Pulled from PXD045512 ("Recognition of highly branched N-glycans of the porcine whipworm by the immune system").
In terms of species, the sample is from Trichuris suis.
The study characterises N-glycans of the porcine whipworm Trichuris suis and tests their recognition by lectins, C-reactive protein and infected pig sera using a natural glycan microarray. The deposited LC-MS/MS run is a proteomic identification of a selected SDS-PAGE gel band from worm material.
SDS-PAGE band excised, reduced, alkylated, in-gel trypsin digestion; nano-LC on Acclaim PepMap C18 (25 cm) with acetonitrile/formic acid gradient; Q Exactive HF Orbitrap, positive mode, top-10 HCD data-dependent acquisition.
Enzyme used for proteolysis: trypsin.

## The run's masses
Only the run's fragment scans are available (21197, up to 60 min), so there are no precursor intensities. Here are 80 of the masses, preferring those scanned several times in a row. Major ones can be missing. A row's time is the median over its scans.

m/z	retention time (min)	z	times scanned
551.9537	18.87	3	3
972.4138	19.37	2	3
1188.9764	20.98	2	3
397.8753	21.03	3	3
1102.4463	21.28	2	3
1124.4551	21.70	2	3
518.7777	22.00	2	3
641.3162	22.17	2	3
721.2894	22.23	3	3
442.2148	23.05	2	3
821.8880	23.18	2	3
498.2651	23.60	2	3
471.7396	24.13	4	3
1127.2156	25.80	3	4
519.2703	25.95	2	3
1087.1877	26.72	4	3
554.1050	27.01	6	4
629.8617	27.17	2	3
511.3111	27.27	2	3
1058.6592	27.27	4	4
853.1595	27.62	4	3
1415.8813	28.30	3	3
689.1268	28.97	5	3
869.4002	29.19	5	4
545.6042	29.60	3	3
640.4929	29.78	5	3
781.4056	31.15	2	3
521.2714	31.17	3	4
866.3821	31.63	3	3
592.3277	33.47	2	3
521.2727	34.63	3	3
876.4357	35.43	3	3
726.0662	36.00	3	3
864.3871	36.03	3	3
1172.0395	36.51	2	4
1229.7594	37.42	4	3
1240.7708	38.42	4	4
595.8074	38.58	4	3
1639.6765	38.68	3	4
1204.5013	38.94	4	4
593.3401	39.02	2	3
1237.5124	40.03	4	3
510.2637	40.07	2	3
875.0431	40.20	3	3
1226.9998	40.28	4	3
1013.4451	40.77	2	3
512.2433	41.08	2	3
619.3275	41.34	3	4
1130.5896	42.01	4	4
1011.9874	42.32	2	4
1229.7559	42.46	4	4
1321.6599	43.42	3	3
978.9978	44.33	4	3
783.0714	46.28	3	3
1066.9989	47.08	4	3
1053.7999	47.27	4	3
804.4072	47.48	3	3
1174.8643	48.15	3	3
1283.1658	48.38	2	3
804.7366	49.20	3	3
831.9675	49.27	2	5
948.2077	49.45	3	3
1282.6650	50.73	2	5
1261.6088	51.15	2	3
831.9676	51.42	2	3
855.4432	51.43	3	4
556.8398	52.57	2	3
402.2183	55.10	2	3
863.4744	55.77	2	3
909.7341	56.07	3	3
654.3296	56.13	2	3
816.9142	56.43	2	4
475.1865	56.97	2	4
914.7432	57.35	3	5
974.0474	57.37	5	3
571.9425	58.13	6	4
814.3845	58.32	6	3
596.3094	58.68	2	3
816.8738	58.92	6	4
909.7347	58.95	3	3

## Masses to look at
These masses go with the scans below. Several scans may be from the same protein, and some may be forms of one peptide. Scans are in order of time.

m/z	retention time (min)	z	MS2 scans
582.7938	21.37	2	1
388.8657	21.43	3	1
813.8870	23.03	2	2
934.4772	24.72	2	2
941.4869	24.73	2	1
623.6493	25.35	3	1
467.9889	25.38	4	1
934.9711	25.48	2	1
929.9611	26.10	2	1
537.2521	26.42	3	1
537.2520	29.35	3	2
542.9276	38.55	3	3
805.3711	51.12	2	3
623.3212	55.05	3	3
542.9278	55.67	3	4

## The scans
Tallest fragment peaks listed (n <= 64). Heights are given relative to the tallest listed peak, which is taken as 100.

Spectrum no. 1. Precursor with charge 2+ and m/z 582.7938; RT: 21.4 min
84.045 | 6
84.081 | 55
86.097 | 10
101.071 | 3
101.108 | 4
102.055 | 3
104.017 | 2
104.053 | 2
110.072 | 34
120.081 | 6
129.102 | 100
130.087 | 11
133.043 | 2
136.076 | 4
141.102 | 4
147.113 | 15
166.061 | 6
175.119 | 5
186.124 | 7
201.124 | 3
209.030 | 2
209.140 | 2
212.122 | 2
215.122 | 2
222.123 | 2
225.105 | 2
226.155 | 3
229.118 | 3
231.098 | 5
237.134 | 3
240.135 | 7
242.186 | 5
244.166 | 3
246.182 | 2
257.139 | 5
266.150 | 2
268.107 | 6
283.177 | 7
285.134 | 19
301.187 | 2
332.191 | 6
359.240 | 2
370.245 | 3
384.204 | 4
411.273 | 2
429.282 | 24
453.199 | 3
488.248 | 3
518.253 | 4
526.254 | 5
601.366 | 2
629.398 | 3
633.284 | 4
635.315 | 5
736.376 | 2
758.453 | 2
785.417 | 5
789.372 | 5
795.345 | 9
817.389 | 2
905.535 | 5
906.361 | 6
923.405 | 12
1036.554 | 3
First choice: LKQC(+57.02)FTRPD - good
Protein: Uncharacterized protein (M514_10152, A0A085N0C9)
Assigned peaks:
* 84.05 = imm. Q-NH3
* 84.08 = imm. K-NH3
* 86.10 = imm. L/I
* 101.07 = imm. Q
* 101.11 = imm. K
* 120.08 = imm. F
* 133.04 = imm. C(cam)
* 231.10 = y(2)+
* 242.19 = b(2)+
* 370.25 = b(3)+
* 453.20 = y(7)-H2O++
* 488.25 = y(4)+
* 526.25 = y(8)++
* 635.32 = y(5)+
* 795.35 = y(6)+
* 923.41 = y(7)+

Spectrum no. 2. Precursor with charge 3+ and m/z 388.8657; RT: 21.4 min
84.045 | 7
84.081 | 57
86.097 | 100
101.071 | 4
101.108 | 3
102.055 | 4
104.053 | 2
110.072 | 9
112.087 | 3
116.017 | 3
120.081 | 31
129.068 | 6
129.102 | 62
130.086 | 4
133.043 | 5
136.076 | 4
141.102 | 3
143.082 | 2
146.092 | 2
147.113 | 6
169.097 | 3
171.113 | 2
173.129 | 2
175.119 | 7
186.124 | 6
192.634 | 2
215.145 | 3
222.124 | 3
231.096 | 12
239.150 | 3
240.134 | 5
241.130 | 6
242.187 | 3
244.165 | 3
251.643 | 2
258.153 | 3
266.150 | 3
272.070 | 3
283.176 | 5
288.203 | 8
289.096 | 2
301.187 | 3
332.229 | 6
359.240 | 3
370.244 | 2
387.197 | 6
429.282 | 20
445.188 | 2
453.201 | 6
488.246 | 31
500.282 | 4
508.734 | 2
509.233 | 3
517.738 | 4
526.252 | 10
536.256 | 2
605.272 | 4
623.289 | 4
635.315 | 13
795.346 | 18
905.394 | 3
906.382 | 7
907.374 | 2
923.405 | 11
The same neutral mass as scan 1, at another charge and at about the same time. Recurring here: that scan's b(2)+, b(3)+, y(2)+, y(4)+, y(5)+, y(6)+, y(7)+ and y(8)++.
First choice: LKQC(+57.02)FTRPD - firm
Protein: Uncharacterized protein (M514_10152, A0A085N0C9)
Assigned peaks:
* 84.05 = imm. Q-NH3
* 84.08 = imm. K-NH3
* 86.10 = imm. L/I
* 101.07 = imm. Q
* 101.11 = imm. K
* 112.09 = imm. R-NH3
* 120.08 = imm. F
* 133.04 = imm. C(cam)
* 231.10 = y(2)+
* 242.19 = b(2)+
* 289.10 = internal QC(+57.02)
* 370.24 = b(3)+
* 387.20 = y(3)+
* 453.20 = y(7)-H2O++
* 488.25 = y(4)+
* 517.74 = y(8)-NH3++
* 526.25 = y(8)++
* 635.32 = y(5)+
* 795.35 = y(6)+
* 905.39 = y(7)-H2O+
* 906.38 = y(7)-NH3+
* 923.41 = y(7)+

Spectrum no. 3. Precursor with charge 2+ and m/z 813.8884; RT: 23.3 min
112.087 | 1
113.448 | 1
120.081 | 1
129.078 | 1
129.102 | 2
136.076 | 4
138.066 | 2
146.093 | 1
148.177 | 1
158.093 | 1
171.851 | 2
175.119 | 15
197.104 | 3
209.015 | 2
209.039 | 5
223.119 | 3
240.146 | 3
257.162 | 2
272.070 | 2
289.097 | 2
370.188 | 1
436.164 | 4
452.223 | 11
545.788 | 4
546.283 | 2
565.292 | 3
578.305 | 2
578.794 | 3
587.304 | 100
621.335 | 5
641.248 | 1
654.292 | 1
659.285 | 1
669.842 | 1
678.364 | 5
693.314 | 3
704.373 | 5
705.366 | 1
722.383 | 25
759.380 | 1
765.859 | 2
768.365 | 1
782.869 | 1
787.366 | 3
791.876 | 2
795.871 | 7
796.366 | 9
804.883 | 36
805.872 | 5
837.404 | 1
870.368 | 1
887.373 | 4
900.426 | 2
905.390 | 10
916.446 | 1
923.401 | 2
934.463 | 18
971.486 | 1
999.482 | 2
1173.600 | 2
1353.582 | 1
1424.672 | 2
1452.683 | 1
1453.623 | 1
First choice: QC(+57.02)FTRPDTPSYVR - firm
Protein: Uncharacterized protein (M514_10152, A0A085N0C9)
Assigned peaks:
* 112.09 = imm. R-NH3
* 120.08 = imm. F
* 136.08 = imm. Y
* 158.09 = y(1)-NH3+
* 175.12 = y(1)+
* 257.16 = y(2)-NH3+
* 272.07 = b(2)-NH3+
* 289.10 = b(2)+
* 436.16 = b(3)+
* 545.79 = y(9)++
* 587.30 = y(10)-H2O++
* 621.34 = y(5)+
* 669.84 = y(11)++
* 693.31 = b(5)+
* 704.37 = y(6)-H2O+
* 705.37 = y(6)-NH3+
* 722.38 = y(6)+
* 804.88 = precursor-H2O++
* 837.40 = y(7)+
* 887.37 = b(7)-H2O+
* 905.39 = b(7)+
* 916.45 = y(8)-H2O+
* 934.46 = y(8)+
* 1173.60 = y(10)-H2O+
* 1353.58 = b(11)+
* 1452.68 = b(12)+

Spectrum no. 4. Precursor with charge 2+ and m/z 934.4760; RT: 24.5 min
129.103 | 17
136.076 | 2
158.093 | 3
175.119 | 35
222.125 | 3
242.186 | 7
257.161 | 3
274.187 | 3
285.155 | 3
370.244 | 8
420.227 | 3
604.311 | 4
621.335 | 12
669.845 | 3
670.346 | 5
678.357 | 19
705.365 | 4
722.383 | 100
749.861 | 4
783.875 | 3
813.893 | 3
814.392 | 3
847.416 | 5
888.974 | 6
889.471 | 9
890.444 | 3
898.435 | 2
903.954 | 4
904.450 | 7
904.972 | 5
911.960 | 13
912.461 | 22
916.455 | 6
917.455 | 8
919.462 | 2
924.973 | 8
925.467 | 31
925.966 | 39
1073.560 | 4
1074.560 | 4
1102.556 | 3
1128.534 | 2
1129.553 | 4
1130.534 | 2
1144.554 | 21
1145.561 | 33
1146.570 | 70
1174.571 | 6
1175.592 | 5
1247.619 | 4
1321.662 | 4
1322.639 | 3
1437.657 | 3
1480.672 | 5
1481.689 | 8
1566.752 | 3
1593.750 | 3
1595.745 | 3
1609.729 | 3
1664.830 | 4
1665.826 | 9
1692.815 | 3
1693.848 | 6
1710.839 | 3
Relative to scan 3, the neutral mass is about 241.18 Da heavier. Shared peaks include that scan's y(1)+, y(5)+, y(6)+ and y(11)++. Moved by the same mass: that scan's b(7)+ to 1146.57 (b(9)+ here), b(12)+ to 1693.85 (b(14)+ here).
First choice: LKQC(+57.02)FTRPDTPSYVR - firm
Protein: Uncharacterized protein (M514_10152, A0A085N0C9)
Assigned peaks:
* 136.08 = imm. Y
* 158.09 = y(1)-NH3+
* 175.12 = y(1)+
* 242.19 = b(2)+
* 257.16 = y(2)-NH3+
* 274.19 = y(2)+
* 370.24 = b(3)+
* 420.23 = y(3)-NH3+
* 604.31 = y(5)-NH3+
* 621.34 = y(5)+
* 669.85 = y(11)++
* 670.35 = y(11)++ 13C
* 705.37 = y(6)-NH3+
* 722.38 = y(6)+
* 749.86 = y(12)++
* 813.89 = y(13)++
* 814.39 = y(13)++ 13C
* 847.42 = b(14)++
* 916.46 = y(8)-H2O+
* 917.46 = b(7)-NH3+
* 925.47 = precursor-H2O++
* 925.97 = precursor-NH3++
* 1129.55 = b(9)-NH3+
* 1146.57 = b(9)+
* 1174.57 = y(10)-NH3+
* 1247.62 = b(10)+
* 1321.66 = y(11)-NH3+
* 1481.69 = y(12)-NH3+
* 1609.73 = y(13)-NH3+
* 1693.85 = b(14)+

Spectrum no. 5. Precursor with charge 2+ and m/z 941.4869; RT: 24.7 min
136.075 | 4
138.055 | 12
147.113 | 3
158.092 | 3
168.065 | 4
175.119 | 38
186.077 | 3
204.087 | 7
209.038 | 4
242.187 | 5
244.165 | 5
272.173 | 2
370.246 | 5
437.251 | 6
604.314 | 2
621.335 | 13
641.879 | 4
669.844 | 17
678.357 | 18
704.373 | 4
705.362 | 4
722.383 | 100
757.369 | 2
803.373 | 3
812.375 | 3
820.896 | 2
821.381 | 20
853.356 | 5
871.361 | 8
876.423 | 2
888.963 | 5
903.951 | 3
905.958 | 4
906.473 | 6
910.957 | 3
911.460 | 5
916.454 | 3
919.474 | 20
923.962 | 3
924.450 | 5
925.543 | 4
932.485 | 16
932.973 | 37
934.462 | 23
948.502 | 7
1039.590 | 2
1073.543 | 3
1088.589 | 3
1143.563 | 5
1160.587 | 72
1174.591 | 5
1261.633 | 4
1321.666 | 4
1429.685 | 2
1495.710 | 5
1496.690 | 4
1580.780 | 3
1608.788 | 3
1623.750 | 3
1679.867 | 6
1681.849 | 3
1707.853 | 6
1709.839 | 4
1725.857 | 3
Compared with scan 4, the neutral mass is about 14.02 Da heavier. The peaks in common include that scan's b(2)+, b(3)+, y(1)+, y(5)+, y(6)+ and y(11)++. Shifted by that mass, divided by the ion's charge: that scan's b(9)+ to 1160.59, b(10)+ to 1261.63, b(14)+ to 1707.85, y(13)++ to 820.90.
First choice: LKQC(+71.04)FTRPDTPSYVR - good
Protein: Uncharacterized protein (M514_10152, A0A085N0C9)
Assigned peaks:
* 136.08 = imm. Y
* 158.09 = y(1)-NH3+
* 175.12 = y(1)+
* 242.19 = b(2)+
* 370.25 = b(3)+
* 437.25 = y(3)+
* 604.31 = y(5)-NH3+
* 621.34 = y(5)+
* 669.84 = y(11)++
* 704.37 = y(6)-H2O+
* 705.36 = y(6)-NH3+
* 722.38 = y(6)+
* 812.38 = y(13)-NH3++
* 820.90 = y(13)++
* 876.42 = y(14)-NH3++
* 916.45 = y(8)-H2O+
* 932.49 = precursor-H2O++
* 932.97 = precursor-NH3++
* 934.46 = y(8)+
* 948.50 = b(7)+
* 1073.54 = y(9)-NH3+
* 1143.56 = b(9)-NH3+
* 1160.59 = b(9)+
* 1174.59 = y(10)-NH3+
* 1261.63 = b(10)+
* 1495.71 = y(12)-NH3+
* 1580.78 = a(13)+
* 1608.79 = b(13)+
* 1623.75 = y(13)-NH3+
* 1679.87 = a(14)+
* 1707.85 = b(14)+

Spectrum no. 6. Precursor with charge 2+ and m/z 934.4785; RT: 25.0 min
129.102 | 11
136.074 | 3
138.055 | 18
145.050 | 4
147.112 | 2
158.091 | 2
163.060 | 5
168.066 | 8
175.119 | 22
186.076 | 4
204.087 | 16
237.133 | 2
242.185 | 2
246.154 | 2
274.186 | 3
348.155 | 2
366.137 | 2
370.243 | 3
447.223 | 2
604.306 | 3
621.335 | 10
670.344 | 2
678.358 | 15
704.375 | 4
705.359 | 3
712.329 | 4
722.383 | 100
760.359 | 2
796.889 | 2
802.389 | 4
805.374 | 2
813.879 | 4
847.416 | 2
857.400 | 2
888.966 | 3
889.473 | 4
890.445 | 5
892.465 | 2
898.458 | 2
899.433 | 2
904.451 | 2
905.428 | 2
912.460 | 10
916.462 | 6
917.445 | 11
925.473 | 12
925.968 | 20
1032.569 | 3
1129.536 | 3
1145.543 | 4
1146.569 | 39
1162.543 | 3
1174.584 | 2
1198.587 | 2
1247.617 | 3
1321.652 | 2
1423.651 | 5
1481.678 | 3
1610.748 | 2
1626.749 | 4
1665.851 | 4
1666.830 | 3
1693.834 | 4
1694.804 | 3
Same precursor as scan 4. The peaks in common include scan 4's b(10)+, b(14)+, b(14)++, y(1)+, y(2)+, y(5)+, y(6)+ and y(13)++.
First choice: LKQC(+57.02)FTRPDTPSYVR - good
Protein: Uncharacterized protein (M514_10152, A0A085N0C9)
Assigned peaks:
* 136.07 = imm. Y
* 158.09 = y(1)-NH3+
* 175.12 = y(1)+
* 242.19 = b(2)+
* 274.19 = y(2)+
* 348.16 = internal PSY
* 370.24 = b(3)+
* 447.22 = internal PSYV
* 604.31 = y(5)-NH3+
* 621.34 = y(5)+
* 704.38 = y(6)-H2O+
* 705.36 = y(6)-NH3+
* 722.38 = y(6)+
* 805.37 = y(13)-NH3++
* 813.88 = y(13)++
* 847.42 = b(14)++
* 916.46 = y(8)-H2O+
* 917.45 = y(8)-NH3+
* 925.47 = precursor-H2O++
* 925.97 = precursor-NH3++
* 1129.54 = b(9)-NH3+
* 1146.57 = b(9)+
* 1174.58 = y(10)-NH3+
* 1247.62 = b(10)+
* 1321.65 = y(11)-NH3+
* 1481.68 = y(12)-NH3+
* 1626.75 = y(13)+
* 1693.83 = b(14)+

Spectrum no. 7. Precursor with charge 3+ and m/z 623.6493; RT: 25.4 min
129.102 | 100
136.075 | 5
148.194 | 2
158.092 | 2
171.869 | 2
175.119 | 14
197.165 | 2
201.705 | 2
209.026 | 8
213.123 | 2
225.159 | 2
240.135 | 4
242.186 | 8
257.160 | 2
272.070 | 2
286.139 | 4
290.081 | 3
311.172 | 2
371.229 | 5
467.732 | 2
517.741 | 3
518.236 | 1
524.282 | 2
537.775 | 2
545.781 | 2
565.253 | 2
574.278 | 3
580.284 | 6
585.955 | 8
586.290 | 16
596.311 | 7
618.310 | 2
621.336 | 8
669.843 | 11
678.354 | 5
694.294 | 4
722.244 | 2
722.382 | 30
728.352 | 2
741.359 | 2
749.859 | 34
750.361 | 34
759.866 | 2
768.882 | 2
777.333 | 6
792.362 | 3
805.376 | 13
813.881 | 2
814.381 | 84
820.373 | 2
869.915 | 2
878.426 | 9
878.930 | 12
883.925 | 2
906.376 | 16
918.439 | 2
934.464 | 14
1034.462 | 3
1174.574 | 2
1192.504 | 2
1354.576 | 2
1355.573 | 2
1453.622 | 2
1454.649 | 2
Relative to scan 6, the neutral mass is about 0.98 Da heavier. Recurring here: scan 6's b(2)+, y(1)+, y(5)+ and y(6)+. Shifted by that mass, divided by the ion's charge: that scan's b(3)+ to 371.23, y(13)++ to 814.38.
First choice: LKQ(+0.98)C(+57.02)FTRPDTPSYVR - firm
Protein: Uncharacterized protein (M514_10152, A0A085N0C9)
Assigned peaks:
* 136.08 = imm. Y
* 158.09 = y(1)-NH3+
* 175.12 = y(1)+
* 225.16 = b(2)-NH3+
* 242.19 = b(2)+
* 257.16 = y(2)-NH3+
* 286.14 = internal TPS
* 290.08 = internal Q(+0.98)C(+57.02)
* 311.17 = y(5)++
* 371.23 = b(3)+
* 467.73 = y(8)++
* 524.28 = y(4)+
* 545.78 = y(9)++
* 565.25 = internal C(+57.02)FTR
* 574.28 = b(9)++
* 585.96 = y(14)+++
* 586.29 = y(14)+++ 13C
* 596.31 = y(10)++
* 621.34 = y(5)+
* 669.84 = y(11)++
* 722.38 = y(6)+
* 749.86 = y(12)++
* 750.36 = y(12)++ 13C
* 805.38 = y(13)-H2O++
* 814.38 = y(13)++
* 869.92 = y(14)-NH3++
* 878.43 = y(14)++
* 878.93 = y(14)++ 13C
* 934.46 = y(8)+
* 1174.57 = y(10)-NH3+

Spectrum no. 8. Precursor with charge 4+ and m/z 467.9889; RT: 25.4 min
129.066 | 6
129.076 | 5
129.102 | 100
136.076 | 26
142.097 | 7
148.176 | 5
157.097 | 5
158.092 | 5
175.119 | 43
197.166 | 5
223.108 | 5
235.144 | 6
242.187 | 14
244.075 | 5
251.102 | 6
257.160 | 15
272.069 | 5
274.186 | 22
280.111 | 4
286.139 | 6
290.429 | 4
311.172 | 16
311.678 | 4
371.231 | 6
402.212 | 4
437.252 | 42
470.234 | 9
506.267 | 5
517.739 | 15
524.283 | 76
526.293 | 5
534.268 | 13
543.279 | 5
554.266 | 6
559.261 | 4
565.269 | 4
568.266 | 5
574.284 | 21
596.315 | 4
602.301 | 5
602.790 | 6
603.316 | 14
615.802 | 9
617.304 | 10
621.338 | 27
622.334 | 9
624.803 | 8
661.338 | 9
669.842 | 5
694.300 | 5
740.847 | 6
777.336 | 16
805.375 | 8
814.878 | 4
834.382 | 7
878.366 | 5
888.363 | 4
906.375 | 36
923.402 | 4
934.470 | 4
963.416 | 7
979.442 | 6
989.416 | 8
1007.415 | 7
Same neutral mass as scan 7, in a different charge state and at about the same time. Recurring here: scan 7's b(9)++, y(1)+, y(4)+, y(5)+, y(5)++, y(8)+, y(10)++ and y(11)++.
First choice: LKQ(+0.98)C(+57.02)FTRPDTPSYVR - firm
Protein: Uncharacterized protein (M514_10152, A0A085N0C9)
Assigned peaks:
* 136.08 = imm. Y
* 158.09 = y(1)-NH3+
* 175.12 = y(1)+
* 223.11 = internal SY-CO
* 242.19 = b(2)+
* 251.10 = internal SY
* 257.16 = y(2)-NH3+
* 274.19 = y(2)+
* 286.14 = internal TPS
* 311.17 = y(5)++
* 371.23 = b(3)+
* 437.25 = y(3)+
* 470.23 = internal TRPD
* 506.27 = y(4)-H2O+
* 524.28 = y(4)+
* 565.27 = b(9)-H2O++
* 574.28 = b(9)++
* 596.32 = y(10)++
* 615.80 = b(10)-H2O++
* 621.34 = y(5)+
* 624.80 = b(10)++
* 661.34 = y(11)-NH3++
* 669.84 = y(11)++
* 740.85 = y(12)-H2O++
* 805.38 = y(13)-H2O++
* 934.47 = y(8)+

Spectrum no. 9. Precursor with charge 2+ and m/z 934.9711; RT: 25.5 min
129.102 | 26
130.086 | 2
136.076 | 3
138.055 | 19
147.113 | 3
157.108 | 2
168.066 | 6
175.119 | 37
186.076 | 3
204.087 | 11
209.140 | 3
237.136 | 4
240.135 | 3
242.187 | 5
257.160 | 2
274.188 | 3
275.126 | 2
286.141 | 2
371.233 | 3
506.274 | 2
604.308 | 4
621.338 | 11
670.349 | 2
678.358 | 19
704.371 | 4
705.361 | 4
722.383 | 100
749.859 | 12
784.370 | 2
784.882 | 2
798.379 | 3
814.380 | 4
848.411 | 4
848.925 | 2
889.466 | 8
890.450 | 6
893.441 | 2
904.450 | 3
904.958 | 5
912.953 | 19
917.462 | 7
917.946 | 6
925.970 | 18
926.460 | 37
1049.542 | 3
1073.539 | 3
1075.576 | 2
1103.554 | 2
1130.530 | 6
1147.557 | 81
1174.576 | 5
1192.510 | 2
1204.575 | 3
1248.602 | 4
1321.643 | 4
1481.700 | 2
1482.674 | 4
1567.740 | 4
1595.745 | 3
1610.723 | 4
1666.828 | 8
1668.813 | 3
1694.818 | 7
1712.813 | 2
The same neutral mass as scan 8, in a different charge state and at about the same time. Shared peaks include that scan's b(2)+, b(3)+, y(1)+, y(2)+ and y(5)+.
First choice: LKQ(+0.98)C(+57.02)FTRPDTPSYVR - good
Protein: Uncharacterized protein (M514_10152, A0A085N0C9)
Assigned peaks:
* 136.08 = imm. Y
* 157.11 = y(1)-H2O+
* 175.12 = y(1)+
* 242.19 = b(2)+
* 257.16 = y(2)-NH3+
* 274.19 = y(2)+
* 286.14 = internal TPS
* 371.23 = b(3)+
* 506.27 = y(4)-H2O+
* 604.31 = y(5)-NH3+
* 621.34 = y(5)+
* 704.37 = y(6)-H2O+
* 705.36 = y(6)-NH3+
* 722.38 = y(6)+
* 749.86 = y(12)++
* 798.38 = b(13)++
* 814.38 = y(13)++
* 917.46 = b(7)-H2O+
* 925.97 = precursor-H2O++
* 926.46 = precursor-NH3++
* 1073.54 = y(9)-NH3+
* 1130.53 = b(9)-NH3+
* 1147.56 = b(9)+
* 1174.58 = y(10)-NH3+
* 1248.60 = b(10)+
* 1321.64 = y(11)-NH3+
* 1595.75 = b(13)+
* 1610.72 = y(13)-NH3+
* 1666.83 = a(14)+
* 1694.82 = b(14)+

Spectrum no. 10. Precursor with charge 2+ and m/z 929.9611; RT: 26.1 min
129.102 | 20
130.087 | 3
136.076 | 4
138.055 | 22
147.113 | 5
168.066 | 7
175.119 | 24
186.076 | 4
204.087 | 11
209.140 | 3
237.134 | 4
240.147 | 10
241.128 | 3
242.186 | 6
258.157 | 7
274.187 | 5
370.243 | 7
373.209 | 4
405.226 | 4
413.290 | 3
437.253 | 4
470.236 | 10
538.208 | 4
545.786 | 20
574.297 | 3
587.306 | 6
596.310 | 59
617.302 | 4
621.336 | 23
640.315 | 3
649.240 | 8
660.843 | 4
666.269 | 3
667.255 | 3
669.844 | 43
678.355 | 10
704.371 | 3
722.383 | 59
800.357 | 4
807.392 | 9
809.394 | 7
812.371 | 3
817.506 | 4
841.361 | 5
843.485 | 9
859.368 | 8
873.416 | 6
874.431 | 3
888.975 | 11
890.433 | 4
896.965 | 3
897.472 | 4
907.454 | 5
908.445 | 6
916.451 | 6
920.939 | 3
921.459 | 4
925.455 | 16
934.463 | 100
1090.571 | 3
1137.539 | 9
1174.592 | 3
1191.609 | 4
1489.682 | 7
Against scan 4, the neutral mass is about 9.03 Da lighter. The peaks in common include scan 4's b(2)+, b(3)+, y(1)+, y(2)+, y(5)+, y(6)+ and y(11)++. Moved by the same mass: scan 4's b(9)+ to 1137.54.
First choice: LKQC(+47.98)FTRPDTPSYVR - good
Protein: Uncharacterized protein (M514_10152, A0A085N0C9)
Assigned peaks:
* 136.08 = imm. Y
* 175.12 = y(1)+
* 240.15 = internal TR-H2O
* 242.19 = b(2)+
* 258.16 = internal TR
* 274.19 = y(2)+
* 370.24 = b(3)+
* 405.23 = internal FTR
* 437.25 = y(3)+
* 470.24 = internal TRPD
* 545.79 = y(9)++
* 587.31 = y(10)-H2O++
* 596.31 = y(10)++
* 621.34 = y(5)+
* 660.84 = y(11)-H2O++
* 669.84 = y(11)++
* 704.37 = y(6)-H2O+
* 722.38 = y(6)+
* 800.36 = y(13)-H2O++
* 873.42 = y(14)++
* 907.45 = b(7)-H2O+
* 916.45 = y(8)-H2O+
* 925.46 = b(7)+
* 934.46 = y(8)+
* 1090.57 = y(9)+
* 1137.54 = b(9)+
* 1174.59 = y(10)-NH3+
* 1191.61 = y(10)+
* 1489.68 = y(12)+

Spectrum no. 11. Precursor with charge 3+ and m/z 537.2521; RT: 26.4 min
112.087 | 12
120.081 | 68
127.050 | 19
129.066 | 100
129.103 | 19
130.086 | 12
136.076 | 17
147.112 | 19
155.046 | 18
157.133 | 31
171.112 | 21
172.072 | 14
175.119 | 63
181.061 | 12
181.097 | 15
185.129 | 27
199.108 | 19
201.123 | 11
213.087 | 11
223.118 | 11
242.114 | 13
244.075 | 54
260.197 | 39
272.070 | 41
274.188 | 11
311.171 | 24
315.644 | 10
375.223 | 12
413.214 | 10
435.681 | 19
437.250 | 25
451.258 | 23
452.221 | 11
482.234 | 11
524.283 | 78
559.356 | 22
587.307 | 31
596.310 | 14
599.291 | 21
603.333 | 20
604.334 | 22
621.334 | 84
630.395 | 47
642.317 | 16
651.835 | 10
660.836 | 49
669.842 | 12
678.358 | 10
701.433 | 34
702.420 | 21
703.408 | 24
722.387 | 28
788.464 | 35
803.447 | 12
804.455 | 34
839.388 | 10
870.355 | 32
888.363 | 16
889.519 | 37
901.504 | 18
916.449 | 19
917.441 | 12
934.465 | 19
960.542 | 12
Against scan 3, the neutral mass is about 17.03 Da lighter. The peaks in common include scan 3's y(1)+, y(5)+, y(6)+, y(8)+ and y(11)++. Shifted by that mass: scan 3's b(2)+ to 272.07, b(7)+ to 888.36.
First choice: (-17.03)-QC(+57.02)FTRPDTPSYVR - firm
Protein: Uncharacterized protein (M514_10152, A0A085N0C9)
Assigned peaks:
* 112.09 = imm. R-NH3
* 120.08 = imm. F
* 136.08 = imm. Y
* 171.11 = internal TP-CO
* 175.12 = y(1)+
* 181.10 = internal TP-H2O
* 199.11 = internal TP
* 213.09 = internal PD
* 244.08 = a(2)+
* 272.07 = b(2)+
* 274.19 = y(2)+
* 311.17 = y(5)++
* 435.68 = b(7)-H2O++
* 437.25 = y(3)+
* 524.28 = y(4)+
* 587.31 = y(10)-H2O++
* 596.31 = y(10)++
* 603.33 = y(5)-H2O+
* 621.33 = y(5)+
* 660.84 = y(11)-H2O++
* 669.84 = y(11)++
* 722.39 = y(6)+
* 870.36 = b(7)-H2O+
* 888.36 = b(7)+
* 916.45 = y(8)-H2O+
* 917.44 = y(8)-NH3+
* 934.47 = y(8)+

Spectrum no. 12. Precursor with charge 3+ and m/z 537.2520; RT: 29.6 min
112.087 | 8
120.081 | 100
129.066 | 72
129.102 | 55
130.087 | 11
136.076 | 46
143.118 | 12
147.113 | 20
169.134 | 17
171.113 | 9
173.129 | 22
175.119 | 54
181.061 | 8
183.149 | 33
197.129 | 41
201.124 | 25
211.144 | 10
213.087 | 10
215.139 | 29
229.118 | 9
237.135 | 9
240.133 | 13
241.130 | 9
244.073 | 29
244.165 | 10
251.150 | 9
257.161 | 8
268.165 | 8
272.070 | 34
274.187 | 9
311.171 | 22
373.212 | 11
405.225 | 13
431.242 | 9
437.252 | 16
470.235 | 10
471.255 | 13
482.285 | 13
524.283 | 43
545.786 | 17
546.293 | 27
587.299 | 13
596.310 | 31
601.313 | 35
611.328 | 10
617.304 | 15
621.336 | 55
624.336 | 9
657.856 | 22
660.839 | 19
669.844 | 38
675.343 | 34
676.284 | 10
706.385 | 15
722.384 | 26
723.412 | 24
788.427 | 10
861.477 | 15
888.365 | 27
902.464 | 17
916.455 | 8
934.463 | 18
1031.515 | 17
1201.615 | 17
Same precursor as scan 11, but 3 min later. Recurring here: scan 11's y(3)+, y(4)+, y(5)+, y(5)++, y(6)+, y(8)+, y(10)++ and y(11)++.
First choice: (-17.03)-QC(+57.02)FTRPDTPSYVR - firm
Protein: Uncharacterized protein (M514_10152, A0A085N0C9)
Assigned peaks:
* 112.09 = imm. R-NH3
* 120.08 = imm. F
* 136.08 = imm. Y
* 175.12 = y(1)+
* 213.09 = internal PD
* 244.07 = a(2)+
* 257.16 = y(2)-NH3+
* 272.07 = b(2)+
* 274.19 = y(2)+
* 311.17 = y(5)++
* 405.23 = internal FTR
* 437.25 = y(3)+
* 470.24 = internal TRPD
* 524.28 = y(4)+
* 545.79 = y(9)++
* 587.30 = y(10)-H2O++
* 596.31 = y(10)++
* 621.34 = y(5)+
* 660.84 = y(11)-H2O++
* 669.84 = y(11)++
* 676.28 = b(5)+
* 722.38 = y(6)+
* 888.37 = b(7)+
* 916.46 = y(8)-H2O+
* 934.46 = y(8)+

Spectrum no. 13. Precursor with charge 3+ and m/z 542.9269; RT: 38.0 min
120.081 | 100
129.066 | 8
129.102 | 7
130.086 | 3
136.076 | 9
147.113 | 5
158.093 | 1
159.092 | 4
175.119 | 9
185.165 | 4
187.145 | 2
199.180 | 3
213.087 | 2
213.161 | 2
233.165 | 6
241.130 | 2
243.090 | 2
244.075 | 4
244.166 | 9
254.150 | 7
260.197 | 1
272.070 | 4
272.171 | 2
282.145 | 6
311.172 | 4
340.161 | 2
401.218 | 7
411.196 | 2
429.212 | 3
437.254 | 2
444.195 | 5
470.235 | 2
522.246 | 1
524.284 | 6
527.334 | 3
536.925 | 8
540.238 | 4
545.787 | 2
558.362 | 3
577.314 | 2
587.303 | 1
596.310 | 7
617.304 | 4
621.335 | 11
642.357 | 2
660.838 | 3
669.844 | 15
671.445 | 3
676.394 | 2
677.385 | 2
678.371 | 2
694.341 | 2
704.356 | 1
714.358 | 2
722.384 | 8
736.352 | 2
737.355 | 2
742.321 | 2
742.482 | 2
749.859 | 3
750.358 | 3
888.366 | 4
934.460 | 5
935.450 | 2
Same neutral mass as scan 3, in a different charge state, but 15 min later. The peaks in common include that scan's y(1)+, y(5)+, y(6)+, y(8)+, y(9)++ and y(11)++.
First choice: QC(+57.02)FTRPDTPSYVR - firm
Protein: Uncharacterized protein (M514_10152, A0A085N0C9)
Assigned peaks:
* 120.08 = imm. F
* 136.08 = imm. Y
* 158.09 = y(1)-NH3+
* 175.12 = y(1)+
* 213.09 = internal PD
* 272.07 = b(2)-NH3+
* 311.17 = y(5)++
* 437.25 = y(3)+
* 444.20 = b(7)-H2O++
* 470.24 = internal TRPD
* 524.28 = y(4)+
* 536.93 = precursor-H2O+++
* 545.79 = y(9)++
* 587.30 = y(10)-H2O++
* 596.31 = y(10)++
* 621.34 = y(5)+
* 660.84 = y(11)-H2O++
* 669.84 = y(11)++
* 722.38 = y(6)+
* 749.86 = y(12)++
* 750.36 = y(12)++ 13C
* 888.37 = b(7)-NH3+
* 934.46 = y(8)+

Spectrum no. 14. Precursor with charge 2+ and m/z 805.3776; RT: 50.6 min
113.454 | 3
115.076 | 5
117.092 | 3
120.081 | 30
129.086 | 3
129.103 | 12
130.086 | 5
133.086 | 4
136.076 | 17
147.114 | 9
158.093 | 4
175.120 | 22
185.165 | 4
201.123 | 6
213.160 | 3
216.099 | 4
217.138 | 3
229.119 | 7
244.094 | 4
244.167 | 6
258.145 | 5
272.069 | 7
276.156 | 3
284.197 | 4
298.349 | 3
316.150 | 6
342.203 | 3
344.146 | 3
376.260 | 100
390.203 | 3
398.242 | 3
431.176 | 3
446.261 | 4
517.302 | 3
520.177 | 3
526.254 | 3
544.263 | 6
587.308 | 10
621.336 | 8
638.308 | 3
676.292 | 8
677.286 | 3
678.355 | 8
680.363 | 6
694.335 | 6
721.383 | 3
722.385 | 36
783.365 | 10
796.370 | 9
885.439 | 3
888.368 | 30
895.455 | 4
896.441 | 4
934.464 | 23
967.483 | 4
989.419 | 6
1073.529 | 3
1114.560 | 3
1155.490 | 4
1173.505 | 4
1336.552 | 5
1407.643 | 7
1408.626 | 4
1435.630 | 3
Same neutral mass as scan 11, in a different charge state, but 24 min later. Shared peaks include that scan's b(2)+, b(7)+, y(1)+, y(5)+, y(6)+ and y(8)+.
First choice: (-17.03)-QC(+57.02)FTRPDTPSYVR - firm
Protein: Uncharacterized protein (M514_10152, A0A085N0C9)
Assigned peaks:
* 120.08 = imm. F
* 136.08 = imm. Y
* 158.09 = y(1)-NH3+
* 175.12 = y(1)+
* 272.07 = b(2)+
* 520.18 = b(4)+
* 587.31 = y(10)-H2O++
* 621.34 = y(5)+
* 676.29 = b(5)+
* 722.39 = y(6)+
* 796.37 = precursor-H2O++
* 888.37 = b(7)+
* 934.46 = y(8)+
* 989.42 = b(8)+
* 1073.53 = y(9)-NH3+
* 1155.49 = b(10)-H2O+
* 1173.51 = b(10)+
* 1336.55 = b(11)+
* 1407.64 = a(12)+
* 1435.63 = b(12)+
Likely co-fragmented peptide: LSDIDIVEVNEAFASQYAAVEK (3+, m/z 804.41): y(1)+ 147.11, b(2)+ 201.12, y(2)+ 276.16, b(3)+ 316.15, y(4)+ 446.26, y(5)+ 517.30, b(5)+ 544.26, y(6)+ 680.36, y(8)+ 895.46

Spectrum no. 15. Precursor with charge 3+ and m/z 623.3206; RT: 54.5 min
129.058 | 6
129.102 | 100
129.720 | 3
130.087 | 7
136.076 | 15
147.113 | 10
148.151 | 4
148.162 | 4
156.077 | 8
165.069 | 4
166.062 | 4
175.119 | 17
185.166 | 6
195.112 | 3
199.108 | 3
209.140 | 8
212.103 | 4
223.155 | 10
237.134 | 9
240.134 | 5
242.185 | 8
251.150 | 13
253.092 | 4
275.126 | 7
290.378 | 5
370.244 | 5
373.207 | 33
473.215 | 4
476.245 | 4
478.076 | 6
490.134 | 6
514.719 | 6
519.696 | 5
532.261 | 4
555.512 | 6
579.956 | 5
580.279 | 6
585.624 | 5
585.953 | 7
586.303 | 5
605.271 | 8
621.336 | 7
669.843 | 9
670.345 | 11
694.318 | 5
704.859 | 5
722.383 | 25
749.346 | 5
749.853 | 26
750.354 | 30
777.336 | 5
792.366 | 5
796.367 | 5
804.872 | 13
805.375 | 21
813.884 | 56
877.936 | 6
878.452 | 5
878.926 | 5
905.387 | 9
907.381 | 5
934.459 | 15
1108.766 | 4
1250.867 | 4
The same neutral mass as scan 6, at another charge, but 30 min later. Shared peaks include that scan's b(2)+, b(3)+, y(1)+, y(5)+, y(6)+ and y(13)++.
First choice: LKQC(+57.02)FTRPDTPSYVR - firm
Protein: Uncharacterized protein (M514_10152, A0A085N0C9)
Assigned peaks:
* 136.08 = imm. Y
* 175.12 = y(1)+
* 242.19 = b(2)+
* 370.24 = b(3)+
* 585.62 = y(14)+++
* 585.95 = y(14)+++ 13C
* 621.34 = y(5)+
* 669.84 = y(11)++
* 670.35 = y(11)++ 13C
* 722.38 = y(6)+
* 749.85 = y(12)++
* 750.35 = y(12)++ 13C
* 804.87 = y(13)-H2O++
* 805.38 = y(13)-NH3++
* 813.88 = y(13)++
* 877.94 = y(14)++
* 934.46 = y(8)+

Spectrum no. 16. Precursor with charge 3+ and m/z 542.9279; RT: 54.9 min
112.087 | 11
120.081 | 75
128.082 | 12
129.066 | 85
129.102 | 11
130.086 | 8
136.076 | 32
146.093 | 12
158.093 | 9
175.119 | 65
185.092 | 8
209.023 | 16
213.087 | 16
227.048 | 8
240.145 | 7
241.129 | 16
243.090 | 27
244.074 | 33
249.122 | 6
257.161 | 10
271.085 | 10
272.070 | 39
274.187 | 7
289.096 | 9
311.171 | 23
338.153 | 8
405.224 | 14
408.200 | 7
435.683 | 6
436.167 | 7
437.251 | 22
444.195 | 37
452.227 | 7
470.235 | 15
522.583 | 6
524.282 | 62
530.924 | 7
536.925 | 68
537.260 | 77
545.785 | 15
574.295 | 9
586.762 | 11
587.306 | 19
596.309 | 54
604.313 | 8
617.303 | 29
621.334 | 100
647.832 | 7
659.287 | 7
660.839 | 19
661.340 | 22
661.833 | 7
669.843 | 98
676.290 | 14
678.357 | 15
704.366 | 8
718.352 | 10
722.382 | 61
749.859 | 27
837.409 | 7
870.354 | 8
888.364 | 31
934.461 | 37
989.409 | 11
Same neutral mass as scan 3, in a different charge state, but 32 min later. Shared peaks include scan 3's b(3)+, y(1)+, y(5)+, y(6)+, y(7)+, y(8)+, y(9)++ and y(11)++.
First choice: QC(+57.02)FTRPDTPSYVR - firm
Protein: Uncharacterized protein (M514_10152, A0A085N0C9)
Assigned peaks:
* 112.09 = imm. R-NH3
* 120.08 = imm. F
* 136.08 = imm. Y
* 158.09 = y(1)-NH3+
* 175.12 = y(1)+
* 185.09 = internal PS
* 213.09 = internal PD
* 249.12 = internal FT
* 257.16 = y(2)-NH3+
* 271.09 = b(2)-H2O+
* 272.07 = b(2)-NH3+
* 274.19 = y(2)+
* 289.10 = b(2)+
* 311.17 = y(5)++
* 338.15 = b(5)-H2O++
* 405.22 = internal FTR
* 436.17 = b(3)+
* 437.25 = y(3)+
* 444.20 = b(7)-H2O++
* 470.24 = internal TRPD
* 524.28 = y(4)+
* 536.93 = precursor-H2O+++
* 537.26 = precursor-H2O+++ 13C
* 545.79 = y(9)++
* 586.76 = b(10)-H2O++
* 587.31 = y(10)-H2O++
* 596.31 = y(10)++
* 604.31 = y(5)-NH3+
* 621.33 = y(5)+
* 660.84 = y(11)-H2O++
* 661.34 = y(11)-H2O++ 13C
* 669.84 = y(11)++
* 676.29 = b(5)-NH3+
* 704.37 = y(6)-H2O+
* 722.38 = y(6)+
* 749.86 = y(12)++
* 837.41 = y(7)+
* 888.36 = b(7)-NH3+
* 934.46 = y(8)+
* 989.41 = b(8)-NH3+

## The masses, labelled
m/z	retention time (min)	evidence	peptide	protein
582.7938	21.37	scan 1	LKQC(+57.02)FTRPD	Uncharacterized protein (A0A085N0C9)
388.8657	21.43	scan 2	LKQC(+57.02)FTRPD	Uncharacterized protein (A0A085N0C9)
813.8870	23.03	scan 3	QC(+57.02)FTRPDTPSYVR	Uncharacterized protein (A0A085N0C9)
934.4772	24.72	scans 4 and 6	LKQC(+57.02)FTRPDTPSYVR	Uncharacterized protein (A0A085N0C9)
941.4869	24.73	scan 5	LKQC(+71.04)FTRPDTPSYVR	Uncharacterized protein (A0A085N0C9)
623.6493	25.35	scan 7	LKQ(+0.98)C(+57.02)FTRPDTPSYVR	Uncharacterized protein (A0A085N0C9)
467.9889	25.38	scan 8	LKQ(+0.98)C(+57.02)FTRPDTPSYVR	Uncharacterized protein (A0A085N0C9)
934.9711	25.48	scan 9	LKQ(+0.98)C(+57.02)FTRPDTPSYVR	Uncharacterized protein (A0A085N0C9)
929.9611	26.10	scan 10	LKQC(+47.98)FTRPDTPSYVR	Uncharacterized protein (A0A085N0C9)
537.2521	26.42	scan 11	(-17.03)-QC(+57.02)FTRPDTPSYVR	Uncharacterized protein (A0A085N0C9)
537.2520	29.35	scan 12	(-17.03)-QC(+57.02)FTRPDTPSYVR	Uncharacterized protein (A0A085N0C9)
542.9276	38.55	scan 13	QC(+57.02)FTRPDTPSYVR	Uncharacterized protein (A0A085N0C9)
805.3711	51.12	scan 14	(-17.03)-QC(+57.02)FTRPDTPSYVR	Uncharacterized protein (A0A085N0C9)
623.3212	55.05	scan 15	LKQC(+57.02)FTRPDTPSYVR	Uncharacterized protein (A0A085N0C9)
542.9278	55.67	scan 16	QC(+57.02)FTRPDTPSYVR	Uncharacterized protein (A0A085N0C9)

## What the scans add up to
- Scans 1, 2, 3, 4, 5, 6, 7, 8, 9, 10, 11, 12, 13, 14, 15 and 16: 3 peptides of Uncharacterized protein (M514_10152, A0A085N0C9). These scans cover residues 133-147 of its 408 residues.